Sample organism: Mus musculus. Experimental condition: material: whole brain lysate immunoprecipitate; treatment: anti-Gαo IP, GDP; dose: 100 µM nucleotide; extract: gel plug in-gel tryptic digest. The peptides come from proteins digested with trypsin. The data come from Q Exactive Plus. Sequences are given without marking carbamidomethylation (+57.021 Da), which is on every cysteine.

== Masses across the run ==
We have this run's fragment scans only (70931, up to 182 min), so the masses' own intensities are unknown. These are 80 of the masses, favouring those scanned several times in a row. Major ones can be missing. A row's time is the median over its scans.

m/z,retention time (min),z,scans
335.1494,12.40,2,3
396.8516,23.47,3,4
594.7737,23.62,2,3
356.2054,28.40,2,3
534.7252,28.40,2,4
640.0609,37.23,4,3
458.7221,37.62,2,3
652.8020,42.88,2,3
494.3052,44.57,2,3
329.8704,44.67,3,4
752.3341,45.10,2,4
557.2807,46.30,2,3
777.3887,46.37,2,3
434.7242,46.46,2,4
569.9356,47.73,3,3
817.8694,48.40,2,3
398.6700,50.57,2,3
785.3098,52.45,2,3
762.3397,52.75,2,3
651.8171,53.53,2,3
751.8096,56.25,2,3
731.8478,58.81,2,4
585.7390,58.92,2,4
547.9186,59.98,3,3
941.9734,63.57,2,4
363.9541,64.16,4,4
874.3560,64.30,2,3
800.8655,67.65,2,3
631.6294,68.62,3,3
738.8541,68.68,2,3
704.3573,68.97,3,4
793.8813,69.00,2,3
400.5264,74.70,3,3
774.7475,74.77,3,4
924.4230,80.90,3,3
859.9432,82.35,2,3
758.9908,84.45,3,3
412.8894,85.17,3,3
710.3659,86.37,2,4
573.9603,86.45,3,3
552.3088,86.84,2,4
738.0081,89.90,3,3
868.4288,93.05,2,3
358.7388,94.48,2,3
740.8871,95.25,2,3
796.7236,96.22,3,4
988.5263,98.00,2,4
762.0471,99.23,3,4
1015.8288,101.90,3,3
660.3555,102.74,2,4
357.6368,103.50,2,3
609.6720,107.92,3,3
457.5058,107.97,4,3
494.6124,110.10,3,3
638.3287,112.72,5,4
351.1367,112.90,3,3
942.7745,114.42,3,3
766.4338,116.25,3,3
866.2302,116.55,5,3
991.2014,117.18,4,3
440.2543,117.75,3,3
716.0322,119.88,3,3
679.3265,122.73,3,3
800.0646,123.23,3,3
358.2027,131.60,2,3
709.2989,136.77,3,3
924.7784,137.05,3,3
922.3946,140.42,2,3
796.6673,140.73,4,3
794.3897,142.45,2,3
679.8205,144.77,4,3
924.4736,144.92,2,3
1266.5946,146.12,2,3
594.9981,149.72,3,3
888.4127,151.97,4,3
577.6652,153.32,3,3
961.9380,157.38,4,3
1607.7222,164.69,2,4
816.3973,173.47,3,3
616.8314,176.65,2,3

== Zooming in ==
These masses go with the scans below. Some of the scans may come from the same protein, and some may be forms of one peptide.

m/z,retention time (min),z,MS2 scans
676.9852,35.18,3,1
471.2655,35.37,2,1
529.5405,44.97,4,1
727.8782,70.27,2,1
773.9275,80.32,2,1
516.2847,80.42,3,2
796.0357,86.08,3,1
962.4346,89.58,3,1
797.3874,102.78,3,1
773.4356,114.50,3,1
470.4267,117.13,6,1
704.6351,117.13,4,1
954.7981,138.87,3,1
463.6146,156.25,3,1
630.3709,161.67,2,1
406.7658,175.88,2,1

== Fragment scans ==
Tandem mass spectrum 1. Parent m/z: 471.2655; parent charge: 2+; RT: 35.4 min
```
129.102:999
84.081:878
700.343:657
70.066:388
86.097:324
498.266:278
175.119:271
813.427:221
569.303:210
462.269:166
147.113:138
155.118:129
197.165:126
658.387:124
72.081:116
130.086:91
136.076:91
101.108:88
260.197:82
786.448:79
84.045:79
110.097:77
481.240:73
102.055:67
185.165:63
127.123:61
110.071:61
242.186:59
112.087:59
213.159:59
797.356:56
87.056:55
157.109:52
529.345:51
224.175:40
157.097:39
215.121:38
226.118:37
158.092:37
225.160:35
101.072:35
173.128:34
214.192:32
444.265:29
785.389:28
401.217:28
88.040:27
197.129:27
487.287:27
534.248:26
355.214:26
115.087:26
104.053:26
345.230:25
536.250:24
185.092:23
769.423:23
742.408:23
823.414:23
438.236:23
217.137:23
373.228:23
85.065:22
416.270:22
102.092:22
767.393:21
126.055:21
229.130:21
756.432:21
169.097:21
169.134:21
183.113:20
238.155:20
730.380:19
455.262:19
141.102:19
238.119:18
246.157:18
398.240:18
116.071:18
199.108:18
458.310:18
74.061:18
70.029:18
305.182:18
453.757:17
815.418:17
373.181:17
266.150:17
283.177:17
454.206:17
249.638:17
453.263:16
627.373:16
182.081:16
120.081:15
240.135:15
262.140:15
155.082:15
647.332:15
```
Fragment assignments: 70.066 = imm P, 84.045 = imm E-H2O, 84.081 = imm K-NH3, 86.097 = imm L/I, 101.108 = a1, 102.055 = imm E, 104.053 = imm M, 112.087 = imm R-NH3, 157.109 = y1-H2O, 158.092 = y1-NH3, 175.119 = y1, 214.192 = a2, 224.175 = b2-H2O, 225.160 = b2-NH3, 242.186 = b2, 249.638 = y4 2+, 266.150 = int(APP), 345.230 = a3, 355.214 = b3-H2O, 373.228 = b3, 401.217 = y3, 416.270 = a4, 444.265 = b4, 481.240 = y4-NH3, 498.266 = y4, 569.303 = y5, 700.343 = y6, 813.427 = y7
Top hit: KIMAPPER
Confidence: 0.99

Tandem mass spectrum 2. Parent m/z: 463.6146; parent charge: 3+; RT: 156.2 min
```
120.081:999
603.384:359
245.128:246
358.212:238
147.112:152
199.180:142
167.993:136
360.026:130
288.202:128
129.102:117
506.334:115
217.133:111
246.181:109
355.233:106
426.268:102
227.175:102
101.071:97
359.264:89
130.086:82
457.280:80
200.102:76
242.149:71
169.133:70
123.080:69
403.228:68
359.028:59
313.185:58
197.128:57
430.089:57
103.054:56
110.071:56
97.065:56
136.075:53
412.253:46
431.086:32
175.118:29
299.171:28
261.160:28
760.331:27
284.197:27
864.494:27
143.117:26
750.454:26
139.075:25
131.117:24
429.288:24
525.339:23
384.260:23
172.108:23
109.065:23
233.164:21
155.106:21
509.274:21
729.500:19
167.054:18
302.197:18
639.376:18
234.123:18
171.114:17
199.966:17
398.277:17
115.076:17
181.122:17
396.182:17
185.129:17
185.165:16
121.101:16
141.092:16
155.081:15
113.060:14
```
Fragment assignments: 101.071 = imm Q, 120.081 = imm F, 129.102 = y1-H2O, 130.086 = y1-NH3, 143.117 = int(AV-CO), 147.112 = y1, 171.114 = int(AV), 172.108 = int(QA-CO), 199.180 = a2, 200.102 = int(QA), 217.133 = int(FP-CO), 227.175 = b2, 233.164 = int(FL-CO), 242.149 = int(LQ), 245.128 = int(FP), 246.181 = y2, 261.160 = int(FL), 299.171 = int(QAV), 302.197 = y5 2+, 313.185 = int(LQA), 355.233 = b3, 358.212 = int(PFL), 359.264 = y3, 398.277 = a4, 412.253 = int(LQAV), 426.268 = b4, 457.280 = int(PFLV), 506.334 = y4, 525.339 = b5, 603.384 = y5, 639.376 = b6, 750.454 = y6, 864.494 = y7
Top hit: ILQAVNFPFLVK
Confidence: 0.99

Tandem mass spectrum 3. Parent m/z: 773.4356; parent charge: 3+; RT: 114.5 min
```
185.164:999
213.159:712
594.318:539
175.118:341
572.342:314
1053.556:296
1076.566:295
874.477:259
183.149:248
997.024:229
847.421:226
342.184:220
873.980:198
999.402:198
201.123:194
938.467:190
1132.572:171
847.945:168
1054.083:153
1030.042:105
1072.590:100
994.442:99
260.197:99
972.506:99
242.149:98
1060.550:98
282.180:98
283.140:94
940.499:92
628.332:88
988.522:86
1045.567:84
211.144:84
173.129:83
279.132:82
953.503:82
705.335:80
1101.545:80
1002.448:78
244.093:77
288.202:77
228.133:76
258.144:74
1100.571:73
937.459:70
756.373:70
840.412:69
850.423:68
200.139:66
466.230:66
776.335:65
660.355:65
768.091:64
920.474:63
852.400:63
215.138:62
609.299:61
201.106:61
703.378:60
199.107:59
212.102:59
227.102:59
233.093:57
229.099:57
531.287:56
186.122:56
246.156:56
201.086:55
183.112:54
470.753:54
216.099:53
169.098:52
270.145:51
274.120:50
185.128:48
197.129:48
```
Fragment assignments: -
Top hit: unknown

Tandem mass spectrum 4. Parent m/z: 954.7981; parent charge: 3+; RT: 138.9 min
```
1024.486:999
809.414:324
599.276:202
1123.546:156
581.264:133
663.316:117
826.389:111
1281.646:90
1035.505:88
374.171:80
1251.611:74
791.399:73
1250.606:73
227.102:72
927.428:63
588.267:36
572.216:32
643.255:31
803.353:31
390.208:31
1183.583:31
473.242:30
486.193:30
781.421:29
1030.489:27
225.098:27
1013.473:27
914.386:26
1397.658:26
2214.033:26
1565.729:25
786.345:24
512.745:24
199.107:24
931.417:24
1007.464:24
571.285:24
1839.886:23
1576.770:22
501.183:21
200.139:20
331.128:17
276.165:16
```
Fragment assignments: 199.107 = int(PT), 225.098 = b2, 227.102 = int(PE), 276.165 = y2, 374.171 = int(PEF), 390.208 = y3, 486.193 = b5, 512.745 = y8 2+, 571.285 = a6, 581.264 = b6-H2O, 588.267 = int(PEFVD), 599.276 = b6, 663.316 = y5, 781.421 = a8, 791.399 = b8-H2O, 809.414 = b8, 826.389 = y6, 927.428 = y7, 1007.464 = y8-NH3, 1024.486 = y8, 1035.505 = b10, 1123.546 = y9, 1251.611 = y10, 1281.646 = b12
Top hit: HSSSSLPLPEFVDNTQVPTYCLNTR
Confidence: 0.99

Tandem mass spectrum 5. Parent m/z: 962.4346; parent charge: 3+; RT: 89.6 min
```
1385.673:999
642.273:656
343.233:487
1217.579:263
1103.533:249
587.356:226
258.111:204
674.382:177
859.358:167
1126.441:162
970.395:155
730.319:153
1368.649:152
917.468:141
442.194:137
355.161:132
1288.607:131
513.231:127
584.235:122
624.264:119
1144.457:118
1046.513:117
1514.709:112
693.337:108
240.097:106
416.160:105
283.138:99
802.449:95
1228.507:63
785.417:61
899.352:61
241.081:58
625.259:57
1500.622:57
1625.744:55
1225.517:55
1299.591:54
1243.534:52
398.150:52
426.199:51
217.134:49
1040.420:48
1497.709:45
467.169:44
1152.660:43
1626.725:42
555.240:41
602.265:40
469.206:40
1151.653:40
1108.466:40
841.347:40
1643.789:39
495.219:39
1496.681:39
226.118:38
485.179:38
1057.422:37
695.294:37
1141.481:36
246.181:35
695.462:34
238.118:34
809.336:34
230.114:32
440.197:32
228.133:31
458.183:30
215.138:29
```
Fragment assignments: 226.118 = int(PQ), 228.133 = int(VQ), 246.181 = y2, 283.138 = int(PAN), 343.233 = y3, 355.161 = int(PQE), 416.160 = int(PCAS), 426.199 = int(PQEA), 442.194 = b4, 469.206 = int(PANGE), 495.219 = b5-H2O, 513.231 = b5, 555.240 = int(PQEAE), 584.235 = int(PANGED), 587.356 = y5, 624.264 = b6-H2O, 642.273 = b6, 674.382 = y6, 693.337 = y13 2+, 785.417 = y7-NH3, 802.449 = y7, 899.352 = b8, 917.468 = y8, 970.395 = b9, 1046.513 = y9, 1057.422 = b10, 1103.533 = y10, 1126.441 = b11-H2O, 1144.457 = b11, 1217.579 = y11, 1225.517 = b12-H2O, 1243.534 = b12, 1288.607 = y12, 1368.649 = y13-NH3, 1385.673 = y13, 1496.681 = y14-H2O, 1500.622 = b14, 1514.709 = y14, 1625.744 = y15-NH3
Top hit: SPQEAEPCASSVQEPANGEDQSPFPVK
Confidence: 0.99

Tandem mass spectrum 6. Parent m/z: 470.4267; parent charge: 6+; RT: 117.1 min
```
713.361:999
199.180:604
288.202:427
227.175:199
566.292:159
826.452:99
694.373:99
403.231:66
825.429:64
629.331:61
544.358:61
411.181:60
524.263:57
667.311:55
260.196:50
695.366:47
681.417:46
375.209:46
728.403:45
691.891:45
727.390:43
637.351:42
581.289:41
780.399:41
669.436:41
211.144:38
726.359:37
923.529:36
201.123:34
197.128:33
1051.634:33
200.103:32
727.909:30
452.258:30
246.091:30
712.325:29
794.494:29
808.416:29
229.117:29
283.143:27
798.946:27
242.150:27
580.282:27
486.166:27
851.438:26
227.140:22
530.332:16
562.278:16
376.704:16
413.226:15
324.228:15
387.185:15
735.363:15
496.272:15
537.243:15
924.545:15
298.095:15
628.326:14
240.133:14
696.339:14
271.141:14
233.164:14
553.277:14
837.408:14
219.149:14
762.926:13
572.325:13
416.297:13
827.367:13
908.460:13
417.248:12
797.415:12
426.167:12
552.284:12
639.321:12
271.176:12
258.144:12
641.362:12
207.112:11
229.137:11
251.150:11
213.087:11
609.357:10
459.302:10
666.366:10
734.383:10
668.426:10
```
Fragment assignments: 240.133 = b3-H2O, 258.144 = b3, 416.297 = y3, 544.358 = y4, 641.362 = y10 2+, 681.417 = y5, 691.891 = y11 2+, 762.926 = y13 2+, 794.494 = y6, 837.408 = b8, 923.529 = y7, 1051.634 = y8
Top hit: GISLSHQNLAAQAAATTEKELHQLKR with an M+2 precursor
Confidence: 0.90

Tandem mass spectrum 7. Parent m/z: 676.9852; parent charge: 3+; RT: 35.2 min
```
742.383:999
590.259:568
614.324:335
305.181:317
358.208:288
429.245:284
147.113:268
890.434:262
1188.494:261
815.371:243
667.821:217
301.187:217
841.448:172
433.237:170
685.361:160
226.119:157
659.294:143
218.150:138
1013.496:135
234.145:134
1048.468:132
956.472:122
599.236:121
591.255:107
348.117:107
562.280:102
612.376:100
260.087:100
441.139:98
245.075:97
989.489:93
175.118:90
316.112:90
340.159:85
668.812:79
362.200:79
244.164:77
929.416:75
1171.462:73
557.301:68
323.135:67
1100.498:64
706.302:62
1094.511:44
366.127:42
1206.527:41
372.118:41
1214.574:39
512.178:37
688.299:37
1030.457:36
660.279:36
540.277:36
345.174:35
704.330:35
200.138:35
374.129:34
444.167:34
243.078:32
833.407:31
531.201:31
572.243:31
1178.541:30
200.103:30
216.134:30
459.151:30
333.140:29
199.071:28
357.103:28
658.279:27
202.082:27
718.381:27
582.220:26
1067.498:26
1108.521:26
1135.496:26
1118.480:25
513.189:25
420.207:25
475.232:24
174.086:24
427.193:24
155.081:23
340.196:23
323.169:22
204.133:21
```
Fragment assignments: 147.113 = y1, 155.081 = int(GP), 174.086 = int(NS-CO), 200.103 = int(QA), 202.082 = int(NS), 204.133 = y2, 226.119 = int(PQ), 260.087 = int(SGD), 301.187 = y3, 340.159 = int(PQN), 340.196 = y4-H2O, 358.208 = y4, 374.129 = int(NSGD), 427.193 = int(PQNS), 429.245 = y5, 475.232 = b5, 540.277 = y6-NH3, 557.301 = y6, 572.243 = b6-H2O, 590.259 = b6, 599.236 = int(PQNSGD), 614.324 = y7, 685.361 = y8, 742.383 = y9, 815.371 = b8, 841.448 = y10, 929.416 = b9, 956.472 = y11, 1013.496 = y12, 1171.462 = b12-NH3, 1188.494 = b12, 1214.574 = y14
Top hit: KTMGGDPQNSGDVGAGQAGPGK
Confidence: 0.99

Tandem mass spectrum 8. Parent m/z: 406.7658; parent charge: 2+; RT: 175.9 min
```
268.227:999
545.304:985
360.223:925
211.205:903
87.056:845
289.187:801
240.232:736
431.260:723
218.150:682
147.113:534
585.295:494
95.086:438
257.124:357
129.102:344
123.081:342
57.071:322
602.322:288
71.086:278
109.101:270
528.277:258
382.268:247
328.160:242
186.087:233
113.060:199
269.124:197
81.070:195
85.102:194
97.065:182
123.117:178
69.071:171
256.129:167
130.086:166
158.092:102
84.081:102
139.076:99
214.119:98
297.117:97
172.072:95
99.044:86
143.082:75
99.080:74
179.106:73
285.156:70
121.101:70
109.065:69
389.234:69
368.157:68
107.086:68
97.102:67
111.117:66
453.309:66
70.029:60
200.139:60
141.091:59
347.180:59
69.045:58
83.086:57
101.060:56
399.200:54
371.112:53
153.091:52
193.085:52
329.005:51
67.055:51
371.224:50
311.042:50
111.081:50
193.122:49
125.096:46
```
Fragment assignments: 84.081 = imm K-NH3, 87.056 = imm N, 129.102 = y1-H2O, 130.086 = y1-NH3, 143.082 = int(AA), 147.113 = y1, 158.092 = int(NA-CO), 186.087 = int(NA), 200.139 = y2-H2O, 214.119 = int(AAA), 218.150 = y2, 240.232 = a1, 257.124 = int(NAA), 268.227 = b1, 285.156 = int(AAAA), 289.187 = y3, 328.160 = int(NAAA), 360.223 = y4, 382.268 = b2, 431.260 = y5, 453.309 = b3, 528.277 = y6-NH3, 545.304 = y6
Top hit: (myr)-GNAAAAK
Confidence: 0.90

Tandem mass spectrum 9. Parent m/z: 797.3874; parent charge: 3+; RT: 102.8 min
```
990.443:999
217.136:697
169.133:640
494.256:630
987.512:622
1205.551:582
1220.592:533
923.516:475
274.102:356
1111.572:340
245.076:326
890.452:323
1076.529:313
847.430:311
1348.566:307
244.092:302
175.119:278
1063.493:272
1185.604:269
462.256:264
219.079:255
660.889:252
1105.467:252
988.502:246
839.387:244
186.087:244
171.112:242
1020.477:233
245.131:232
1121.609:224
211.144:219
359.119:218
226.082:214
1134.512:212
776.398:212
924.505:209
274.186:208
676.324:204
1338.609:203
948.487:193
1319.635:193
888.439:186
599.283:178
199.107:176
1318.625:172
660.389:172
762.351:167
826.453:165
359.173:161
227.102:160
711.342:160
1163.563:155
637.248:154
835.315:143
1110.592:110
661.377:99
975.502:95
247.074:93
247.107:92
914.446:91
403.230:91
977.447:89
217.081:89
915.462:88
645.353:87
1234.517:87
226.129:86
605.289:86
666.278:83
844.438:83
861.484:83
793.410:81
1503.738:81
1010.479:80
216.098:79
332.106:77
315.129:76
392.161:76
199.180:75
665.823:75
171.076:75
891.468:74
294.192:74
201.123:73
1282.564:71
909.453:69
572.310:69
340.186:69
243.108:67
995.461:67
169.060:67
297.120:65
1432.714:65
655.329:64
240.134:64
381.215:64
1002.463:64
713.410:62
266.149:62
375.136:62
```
Fragment assignments: 169.060 = b2-NH3, 175.119 = y1, 186.087 = b2, 462.256 = y8-CH4SO 2+, 494.256 = y8 2+, 793.410 = y6, 826.453 = y7-CH4SO, 890.452 = y7, 987.512 = y8, 1002.463 = b12-H2O, 1020.477 = b12, 1121.609 = y10-CH4SO, 1185.604 = y10, 1205.551 = b14
Top hit: GQPPAATGPGADGQPTPPWITM(ox)AR
Confidence: 0.90

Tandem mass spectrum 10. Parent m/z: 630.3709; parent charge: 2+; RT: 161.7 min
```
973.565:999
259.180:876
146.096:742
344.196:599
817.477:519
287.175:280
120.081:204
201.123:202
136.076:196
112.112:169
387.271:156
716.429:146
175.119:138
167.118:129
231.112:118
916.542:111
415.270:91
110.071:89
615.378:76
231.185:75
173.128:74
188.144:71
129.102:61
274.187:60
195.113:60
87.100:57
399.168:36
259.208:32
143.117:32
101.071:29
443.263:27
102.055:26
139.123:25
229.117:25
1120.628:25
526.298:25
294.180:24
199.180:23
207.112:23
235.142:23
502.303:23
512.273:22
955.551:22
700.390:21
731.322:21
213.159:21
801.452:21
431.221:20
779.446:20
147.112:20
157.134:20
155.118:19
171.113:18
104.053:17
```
Fragment assignments: 112.112 = a1, 120.081 = imm F, 173.128 = int(VT-CO), 175.119 = y1, 201.123 = int(VT), 213.159 = int(IV), 229.117 = int(LD), 259.180 = a2, 274.187 = y2, 287.175 = b2, 344.196 = b3, 387.271 = y3, 415.270 = a4, 443.263 = b4, 502.303 = y4, 526.298 = b5-H2O, 615.378 = y5, 716.429 = y6, 817.477 = y7, 916.542 = y8, 955.551 = y9-H2O, 973.565 = y9, 1120.628 = y10
Top hit: (+26)-IFGVTTLDIVR
Confidence: 0.85

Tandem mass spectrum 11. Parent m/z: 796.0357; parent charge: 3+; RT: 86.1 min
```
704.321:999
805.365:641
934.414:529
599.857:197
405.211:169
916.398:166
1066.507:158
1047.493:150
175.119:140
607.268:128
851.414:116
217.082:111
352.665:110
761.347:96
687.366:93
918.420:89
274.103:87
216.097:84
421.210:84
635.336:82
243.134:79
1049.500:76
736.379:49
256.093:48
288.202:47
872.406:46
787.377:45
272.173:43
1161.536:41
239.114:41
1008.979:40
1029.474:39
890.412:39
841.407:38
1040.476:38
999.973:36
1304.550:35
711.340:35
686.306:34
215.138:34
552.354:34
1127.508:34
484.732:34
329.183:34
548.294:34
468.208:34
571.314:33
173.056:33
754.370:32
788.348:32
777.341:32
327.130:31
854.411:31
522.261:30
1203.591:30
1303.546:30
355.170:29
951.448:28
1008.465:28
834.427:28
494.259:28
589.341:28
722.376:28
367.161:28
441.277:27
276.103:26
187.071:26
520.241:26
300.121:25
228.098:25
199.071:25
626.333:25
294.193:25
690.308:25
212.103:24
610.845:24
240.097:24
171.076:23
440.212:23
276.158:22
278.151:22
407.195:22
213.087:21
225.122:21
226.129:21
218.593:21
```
Fragment assignments: 173.056 = b2, 175.119 = y1, 199.071 = int(DT-H2O), 215.138 = int(TI), 216.097 = int(TN), 217.082 = int(DT), 225.122 = int(LE-H2O), 243.134 = int(LE), 256.093 = b3-H2O, 274.103 = b3, 300.121 = int(PSD), 329.183 = int(TNL), 352.665 = y6 2+, 405.211 = y3, 421.210 = int(PPPE), 440.212 = a5, 468.208 = b5, 520.241 = y4, 607.268 = y5, 635.336 = int(PPPETI), 686.306 = y6-H2O, 704.321 = y6, 777.341 = b8-H2O, 787.377 = y14-H2O 2+, 788.348 = y7-NH3, 805.365 = y7, 890.412 = b9-H2O, 916.398 = y8-H2O, 934.414 = y8, 951.448 = y17-NH3 2+, 999.973 = y18-NH3 2+, 1008.465 = y18 2+, 1029.474 = y9-H2O, 1047.493 = y9, 1161.536 = y10
Top hit: GDTPPPETITDTNLETPSDTER
Confidence: 0.99

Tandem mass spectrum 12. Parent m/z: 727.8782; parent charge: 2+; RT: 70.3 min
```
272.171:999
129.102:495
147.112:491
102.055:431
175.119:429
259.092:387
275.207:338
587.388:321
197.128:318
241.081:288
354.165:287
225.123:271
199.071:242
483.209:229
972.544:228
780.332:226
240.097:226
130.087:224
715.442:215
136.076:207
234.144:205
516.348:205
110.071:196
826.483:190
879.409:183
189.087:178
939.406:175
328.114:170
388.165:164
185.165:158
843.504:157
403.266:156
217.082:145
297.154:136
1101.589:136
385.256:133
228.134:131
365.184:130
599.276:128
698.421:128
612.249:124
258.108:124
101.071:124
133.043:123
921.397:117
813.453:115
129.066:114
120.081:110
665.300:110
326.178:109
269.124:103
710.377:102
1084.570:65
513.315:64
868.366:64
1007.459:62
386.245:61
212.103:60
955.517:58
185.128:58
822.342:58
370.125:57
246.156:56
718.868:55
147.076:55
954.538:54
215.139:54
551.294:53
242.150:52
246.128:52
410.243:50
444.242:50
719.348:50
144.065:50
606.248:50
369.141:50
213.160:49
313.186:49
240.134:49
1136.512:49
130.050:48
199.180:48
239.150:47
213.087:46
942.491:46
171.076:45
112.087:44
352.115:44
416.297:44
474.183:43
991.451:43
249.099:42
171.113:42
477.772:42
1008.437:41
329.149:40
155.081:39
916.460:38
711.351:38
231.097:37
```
Fragment assignments: 101.071 = imm Q, 102.055 = imm E, 129.102 = y1-H2O, 130.087 = y1-NH3, 147.112 = y1, 197.128 = a2, 225.123 = b2, 275.207 = y2, 313.186 = int(QAL), 354.165 = b3, 385.256 = y3-H2O, 403.266 = y3, 477.772 = y8-H2O 2+, 483.209 = b4, 516.348 = y4, 551.294 = y9 2+, 587.388 = y5, 612.249 = b5, 698.421 = y6-NH3, 715.442 = y6, 718.868 = precursor-H2O 2+, 826.483 = y7-NH3, 843.504 = y7, 868.366 = b7, 921.397 = b8-H2O, 939.406 = b8, 954.538 = y8-H2O, 955.517 = y8-NH3, 972.544 = y8, 1084.570 = y9-NH3, 1101.589 = y9
Top hit: (pyro)-QLEEEQQALQKK
Confidence: 0.99

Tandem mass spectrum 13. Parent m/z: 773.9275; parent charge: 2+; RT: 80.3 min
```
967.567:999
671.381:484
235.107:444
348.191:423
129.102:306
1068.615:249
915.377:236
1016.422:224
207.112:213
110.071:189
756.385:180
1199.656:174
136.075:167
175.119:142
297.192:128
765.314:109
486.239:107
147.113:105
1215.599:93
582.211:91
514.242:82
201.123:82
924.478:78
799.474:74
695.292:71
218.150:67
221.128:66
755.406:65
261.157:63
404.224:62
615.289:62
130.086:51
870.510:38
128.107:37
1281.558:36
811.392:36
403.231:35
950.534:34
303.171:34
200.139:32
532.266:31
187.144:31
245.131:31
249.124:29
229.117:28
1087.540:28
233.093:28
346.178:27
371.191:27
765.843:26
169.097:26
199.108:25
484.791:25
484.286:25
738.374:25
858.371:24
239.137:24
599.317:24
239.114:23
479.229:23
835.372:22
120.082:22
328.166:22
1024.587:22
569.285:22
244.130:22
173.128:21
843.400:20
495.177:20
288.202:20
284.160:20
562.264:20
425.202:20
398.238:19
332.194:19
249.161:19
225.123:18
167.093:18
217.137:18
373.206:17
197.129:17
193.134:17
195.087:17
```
Fragment assignments: 120.082 = imm F, 169.097 = int(PA), 173.128 = int(VT-CO), 175.119 = y1, 199.108 = int(TP), 200.139 = int(AK), 201.123 = int(VT), 207.112 = a2, 217.137 = int(LM-CO), 233.093 = int(MT), 235.107 = b2, 245.131 = int(LM), 261.157 = int(FL), 297.192 = int(PAK), 328.166 = int(LMT-H2O), 346.178 = int(LMT), 348.191 = b3, 398.238 = int(TPAK), 404.224 = y3, 479.229 = b4, 484.286 = y9 2+, 484.791 = y9 2+ 13C, 562.264 = b5-H2O, 671.381 = y6, 799.474 = y7, 870.510 = y8, 950.534 = y9-NH3, 967.567 = y9, 1068.615 = y10, 1199.656 = y11
Top hit: SFLMTPAKPAVTQR
Confidence: 0.99

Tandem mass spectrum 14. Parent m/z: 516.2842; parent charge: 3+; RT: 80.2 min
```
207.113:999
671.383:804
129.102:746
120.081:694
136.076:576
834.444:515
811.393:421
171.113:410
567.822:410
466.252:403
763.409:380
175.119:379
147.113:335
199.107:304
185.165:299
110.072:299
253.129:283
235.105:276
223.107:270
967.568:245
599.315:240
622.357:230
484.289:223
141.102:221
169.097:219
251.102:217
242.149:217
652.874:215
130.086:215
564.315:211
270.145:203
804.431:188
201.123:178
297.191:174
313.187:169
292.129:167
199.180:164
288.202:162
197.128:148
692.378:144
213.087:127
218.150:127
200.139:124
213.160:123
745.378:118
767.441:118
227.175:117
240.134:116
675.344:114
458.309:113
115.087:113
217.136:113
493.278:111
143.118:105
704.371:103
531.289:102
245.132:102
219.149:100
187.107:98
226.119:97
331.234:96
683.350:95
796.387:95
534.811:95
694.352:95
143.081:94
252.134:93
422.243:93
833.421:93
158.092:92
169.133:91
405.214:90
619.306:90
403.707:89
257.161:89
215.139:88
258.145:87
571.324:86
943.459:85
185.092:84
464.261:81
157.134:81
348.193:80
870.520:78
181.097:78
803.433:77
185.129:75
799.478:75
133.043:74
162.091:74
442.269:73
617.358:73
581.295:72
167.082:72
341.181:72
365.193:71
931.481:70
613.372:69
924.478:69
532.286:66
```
The same neutral mass as scan 13, in a different charge state and at about the same time. The peaks in common include scan 13's b2, b3, y1, y6, y7, y8, y9 and y9 2+.
Fragment assignments: 120.081 = imm F, 158.092 = y1-NH3, 175.119 = y1, 207.113 = a2, 235.105 = b2, 252.134 = int(TPA-H2O), 270.145 = int(TPA), 297.191 = int(PAK), 348.193 = b3, 484.289 = y9 2+, 534.811 = y10 2+, 671.383 = y6, 799.478 = y7, 870.520 = y8, 967.568 = y9
Top hit: SFLMTPAKPAVTQR
Confidence: 0.95
Another precursor seems to contribute: LAREEPDIYQIAK [z=3] - 147.113 = y1, 185.129 = b2, 218.150 = y2, 331.234 = y3, 599.315 = b5, 622.357 = y5, 811.393 = b7, 924.478 = b8

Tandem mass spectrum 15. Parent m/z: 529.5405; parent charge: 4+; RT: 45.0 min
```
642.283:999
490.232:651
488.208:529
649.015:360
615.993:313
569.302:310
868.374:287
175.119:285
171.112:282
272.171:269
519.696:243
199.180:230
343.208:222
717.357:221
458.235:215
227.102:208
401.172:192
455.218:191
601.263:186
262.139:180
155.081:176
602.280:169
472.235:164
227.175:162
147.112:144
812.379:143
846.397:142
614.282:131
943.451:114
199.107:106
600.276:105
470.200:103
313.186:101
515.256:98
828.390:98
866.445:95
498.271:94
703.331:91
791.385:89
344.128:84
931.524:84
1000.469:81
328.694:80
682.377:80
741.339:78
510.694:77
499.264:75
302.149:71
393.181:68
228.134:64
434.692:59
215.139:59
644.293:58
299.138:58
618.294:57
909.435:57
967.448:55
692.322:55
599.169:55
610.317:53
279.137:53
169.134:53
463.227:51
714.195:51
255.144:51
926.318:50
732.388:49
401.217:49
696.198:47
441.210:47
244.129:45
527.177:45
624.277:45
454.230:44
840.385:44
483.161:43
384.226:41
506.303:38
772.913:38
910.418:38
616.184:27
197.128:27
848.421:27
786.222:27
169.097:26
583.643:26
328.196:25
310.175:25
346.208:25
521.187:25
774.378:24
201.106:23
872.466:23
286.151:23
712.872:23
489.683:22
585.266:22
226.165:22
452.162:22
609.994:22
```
Fragment assignments: 171.112 = b2, 175.119 = y1, 286.151 = y2-H2O, 401.217 = y3, 441.210 = y4-NH3, 458.235 = y4, 515.256 = y5, 583.643 = y17 3+, 585.266 = y6-NH3, 615.993 = y18 3+, 649.015 = y19 3+, 703.331 = y7, 712.872 = y14 2+, 774.378 = y8, 828.390 = y9-NH3, 866.445 = y17-NH3 2+
Top hit: AVVPPARPRPTQAATSGGPER
Confidence: 0.98

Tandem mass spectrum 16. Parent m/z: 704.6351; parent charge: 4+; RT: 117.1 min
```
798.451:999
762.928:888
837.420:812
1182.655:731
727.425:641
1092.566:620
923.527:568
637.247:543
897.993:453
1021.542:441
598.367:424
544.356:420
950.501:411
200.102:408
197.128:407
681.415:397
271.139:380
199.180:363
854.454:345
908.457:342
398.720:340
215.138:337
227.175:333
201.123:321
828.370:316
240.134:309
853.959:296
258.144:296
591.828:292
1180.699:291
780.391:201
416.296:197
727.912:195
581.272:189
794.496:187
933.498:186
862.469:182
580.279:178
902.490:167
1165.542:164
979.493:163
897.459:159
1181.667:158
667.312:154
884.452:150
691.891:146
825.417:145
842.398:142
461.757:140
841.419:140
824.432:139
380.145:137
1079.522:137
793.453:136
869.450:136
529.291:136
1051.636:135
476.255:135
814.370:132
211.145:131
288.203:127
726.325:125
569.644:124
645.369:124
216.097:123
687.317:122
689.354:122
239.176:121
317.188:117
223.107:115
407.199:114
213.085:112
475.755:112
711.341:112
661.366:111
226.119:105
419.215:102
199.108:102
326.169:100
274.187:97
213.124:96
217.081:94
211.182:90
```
Fragment assignments: 200.102 = int(AQ), 201.123 = int(IS), 240.134 = b3-H2O, 258.144 = b3, 271.139 = int(AAQ), 416.296 = y3, 419.215 = b8 2+, 475.755 = b9 2+, 476.255 = b9 2+ 13C, 544.356 = y4, 681.415 = y5, 691.891 = y11 2+, 762.928 = y13 2+, 794.496 = y6, 798.451 = y14 2+, 837.420 = b8, 853.959 = y15-NH3 2+, 854.454 = y15-NH3 2+ 13C, 862.469 = y15 2+, 897.993 = y16 2+, 923.527 = y7, 933.498 = y17 2+, 950.501 = b9, 1021.542 = b10, 1051.636 = y8, 1092.566 = b11
Top hit: GISLSHQNLAAQAAATTEKELHQLKR
Confidence: 0.99

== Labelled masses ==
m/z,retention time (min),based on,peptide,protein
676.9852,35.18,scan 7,KTMGGDPQNSGDVGAGQAGPGK,Cracdl
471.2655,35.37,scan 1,KIMAPPER,Cracdl
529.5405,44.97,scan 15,AVVPPARPRPTQAATSGGPER,Cracdl
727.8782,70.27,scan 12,(pyro)-QLEEEQQALQKK,Tpm2
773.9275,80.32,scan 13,SFLMTPAKPAVTQR,Cracdl
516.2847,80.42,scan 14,SFLMTPAKPAVTQR,Cracdl
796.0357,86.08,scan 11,GDTPPPETITDTNLETPSDTER,Cracdl
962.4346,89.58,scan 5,SPQEAEPCASSVQEPANGEDQSPFPVK,Cracdl
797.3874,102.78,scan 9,GQPPAATGPGADGQPTPPWITM(ox)AR,Cracdl
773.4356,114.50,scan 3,unassigned,-
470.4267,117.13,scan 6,GISLSHQNLAAQAAATTEKELHQLKR with an M+2 precursor,a variant or close relative of Cracdl
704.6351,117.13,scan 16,GISLSHQNLAAQAAATTEKELHQLKR,a variant or close relative of Cracdl
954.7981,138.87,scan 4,HSSSSLPLPEFVDNTQVPTYCLNTR,Tbc1d24
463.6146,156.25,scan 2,ILQAVNFPFLVK,Prkaca
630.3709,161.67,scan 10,(+26)-IFGVTTLDIVR,Mdh2
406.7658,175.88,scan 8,(myr)-GNAAAAK,Prkaca

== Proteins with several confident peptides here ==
- Scans 1, 5, 6, 7, 9, 11, 13, 14, 15 and 16: 8 peptides of Capping protein inhibiting regulator of actin like (Cracdl, E9Q3M9) or of its close relatives.
- Scans 2 and 8: 2 peptides of cAMP-dependent protein kinase catalytic subunit alpha (Prkaca, P05132). These scans cover residues 2-8 and 95-106 of its 351 residues.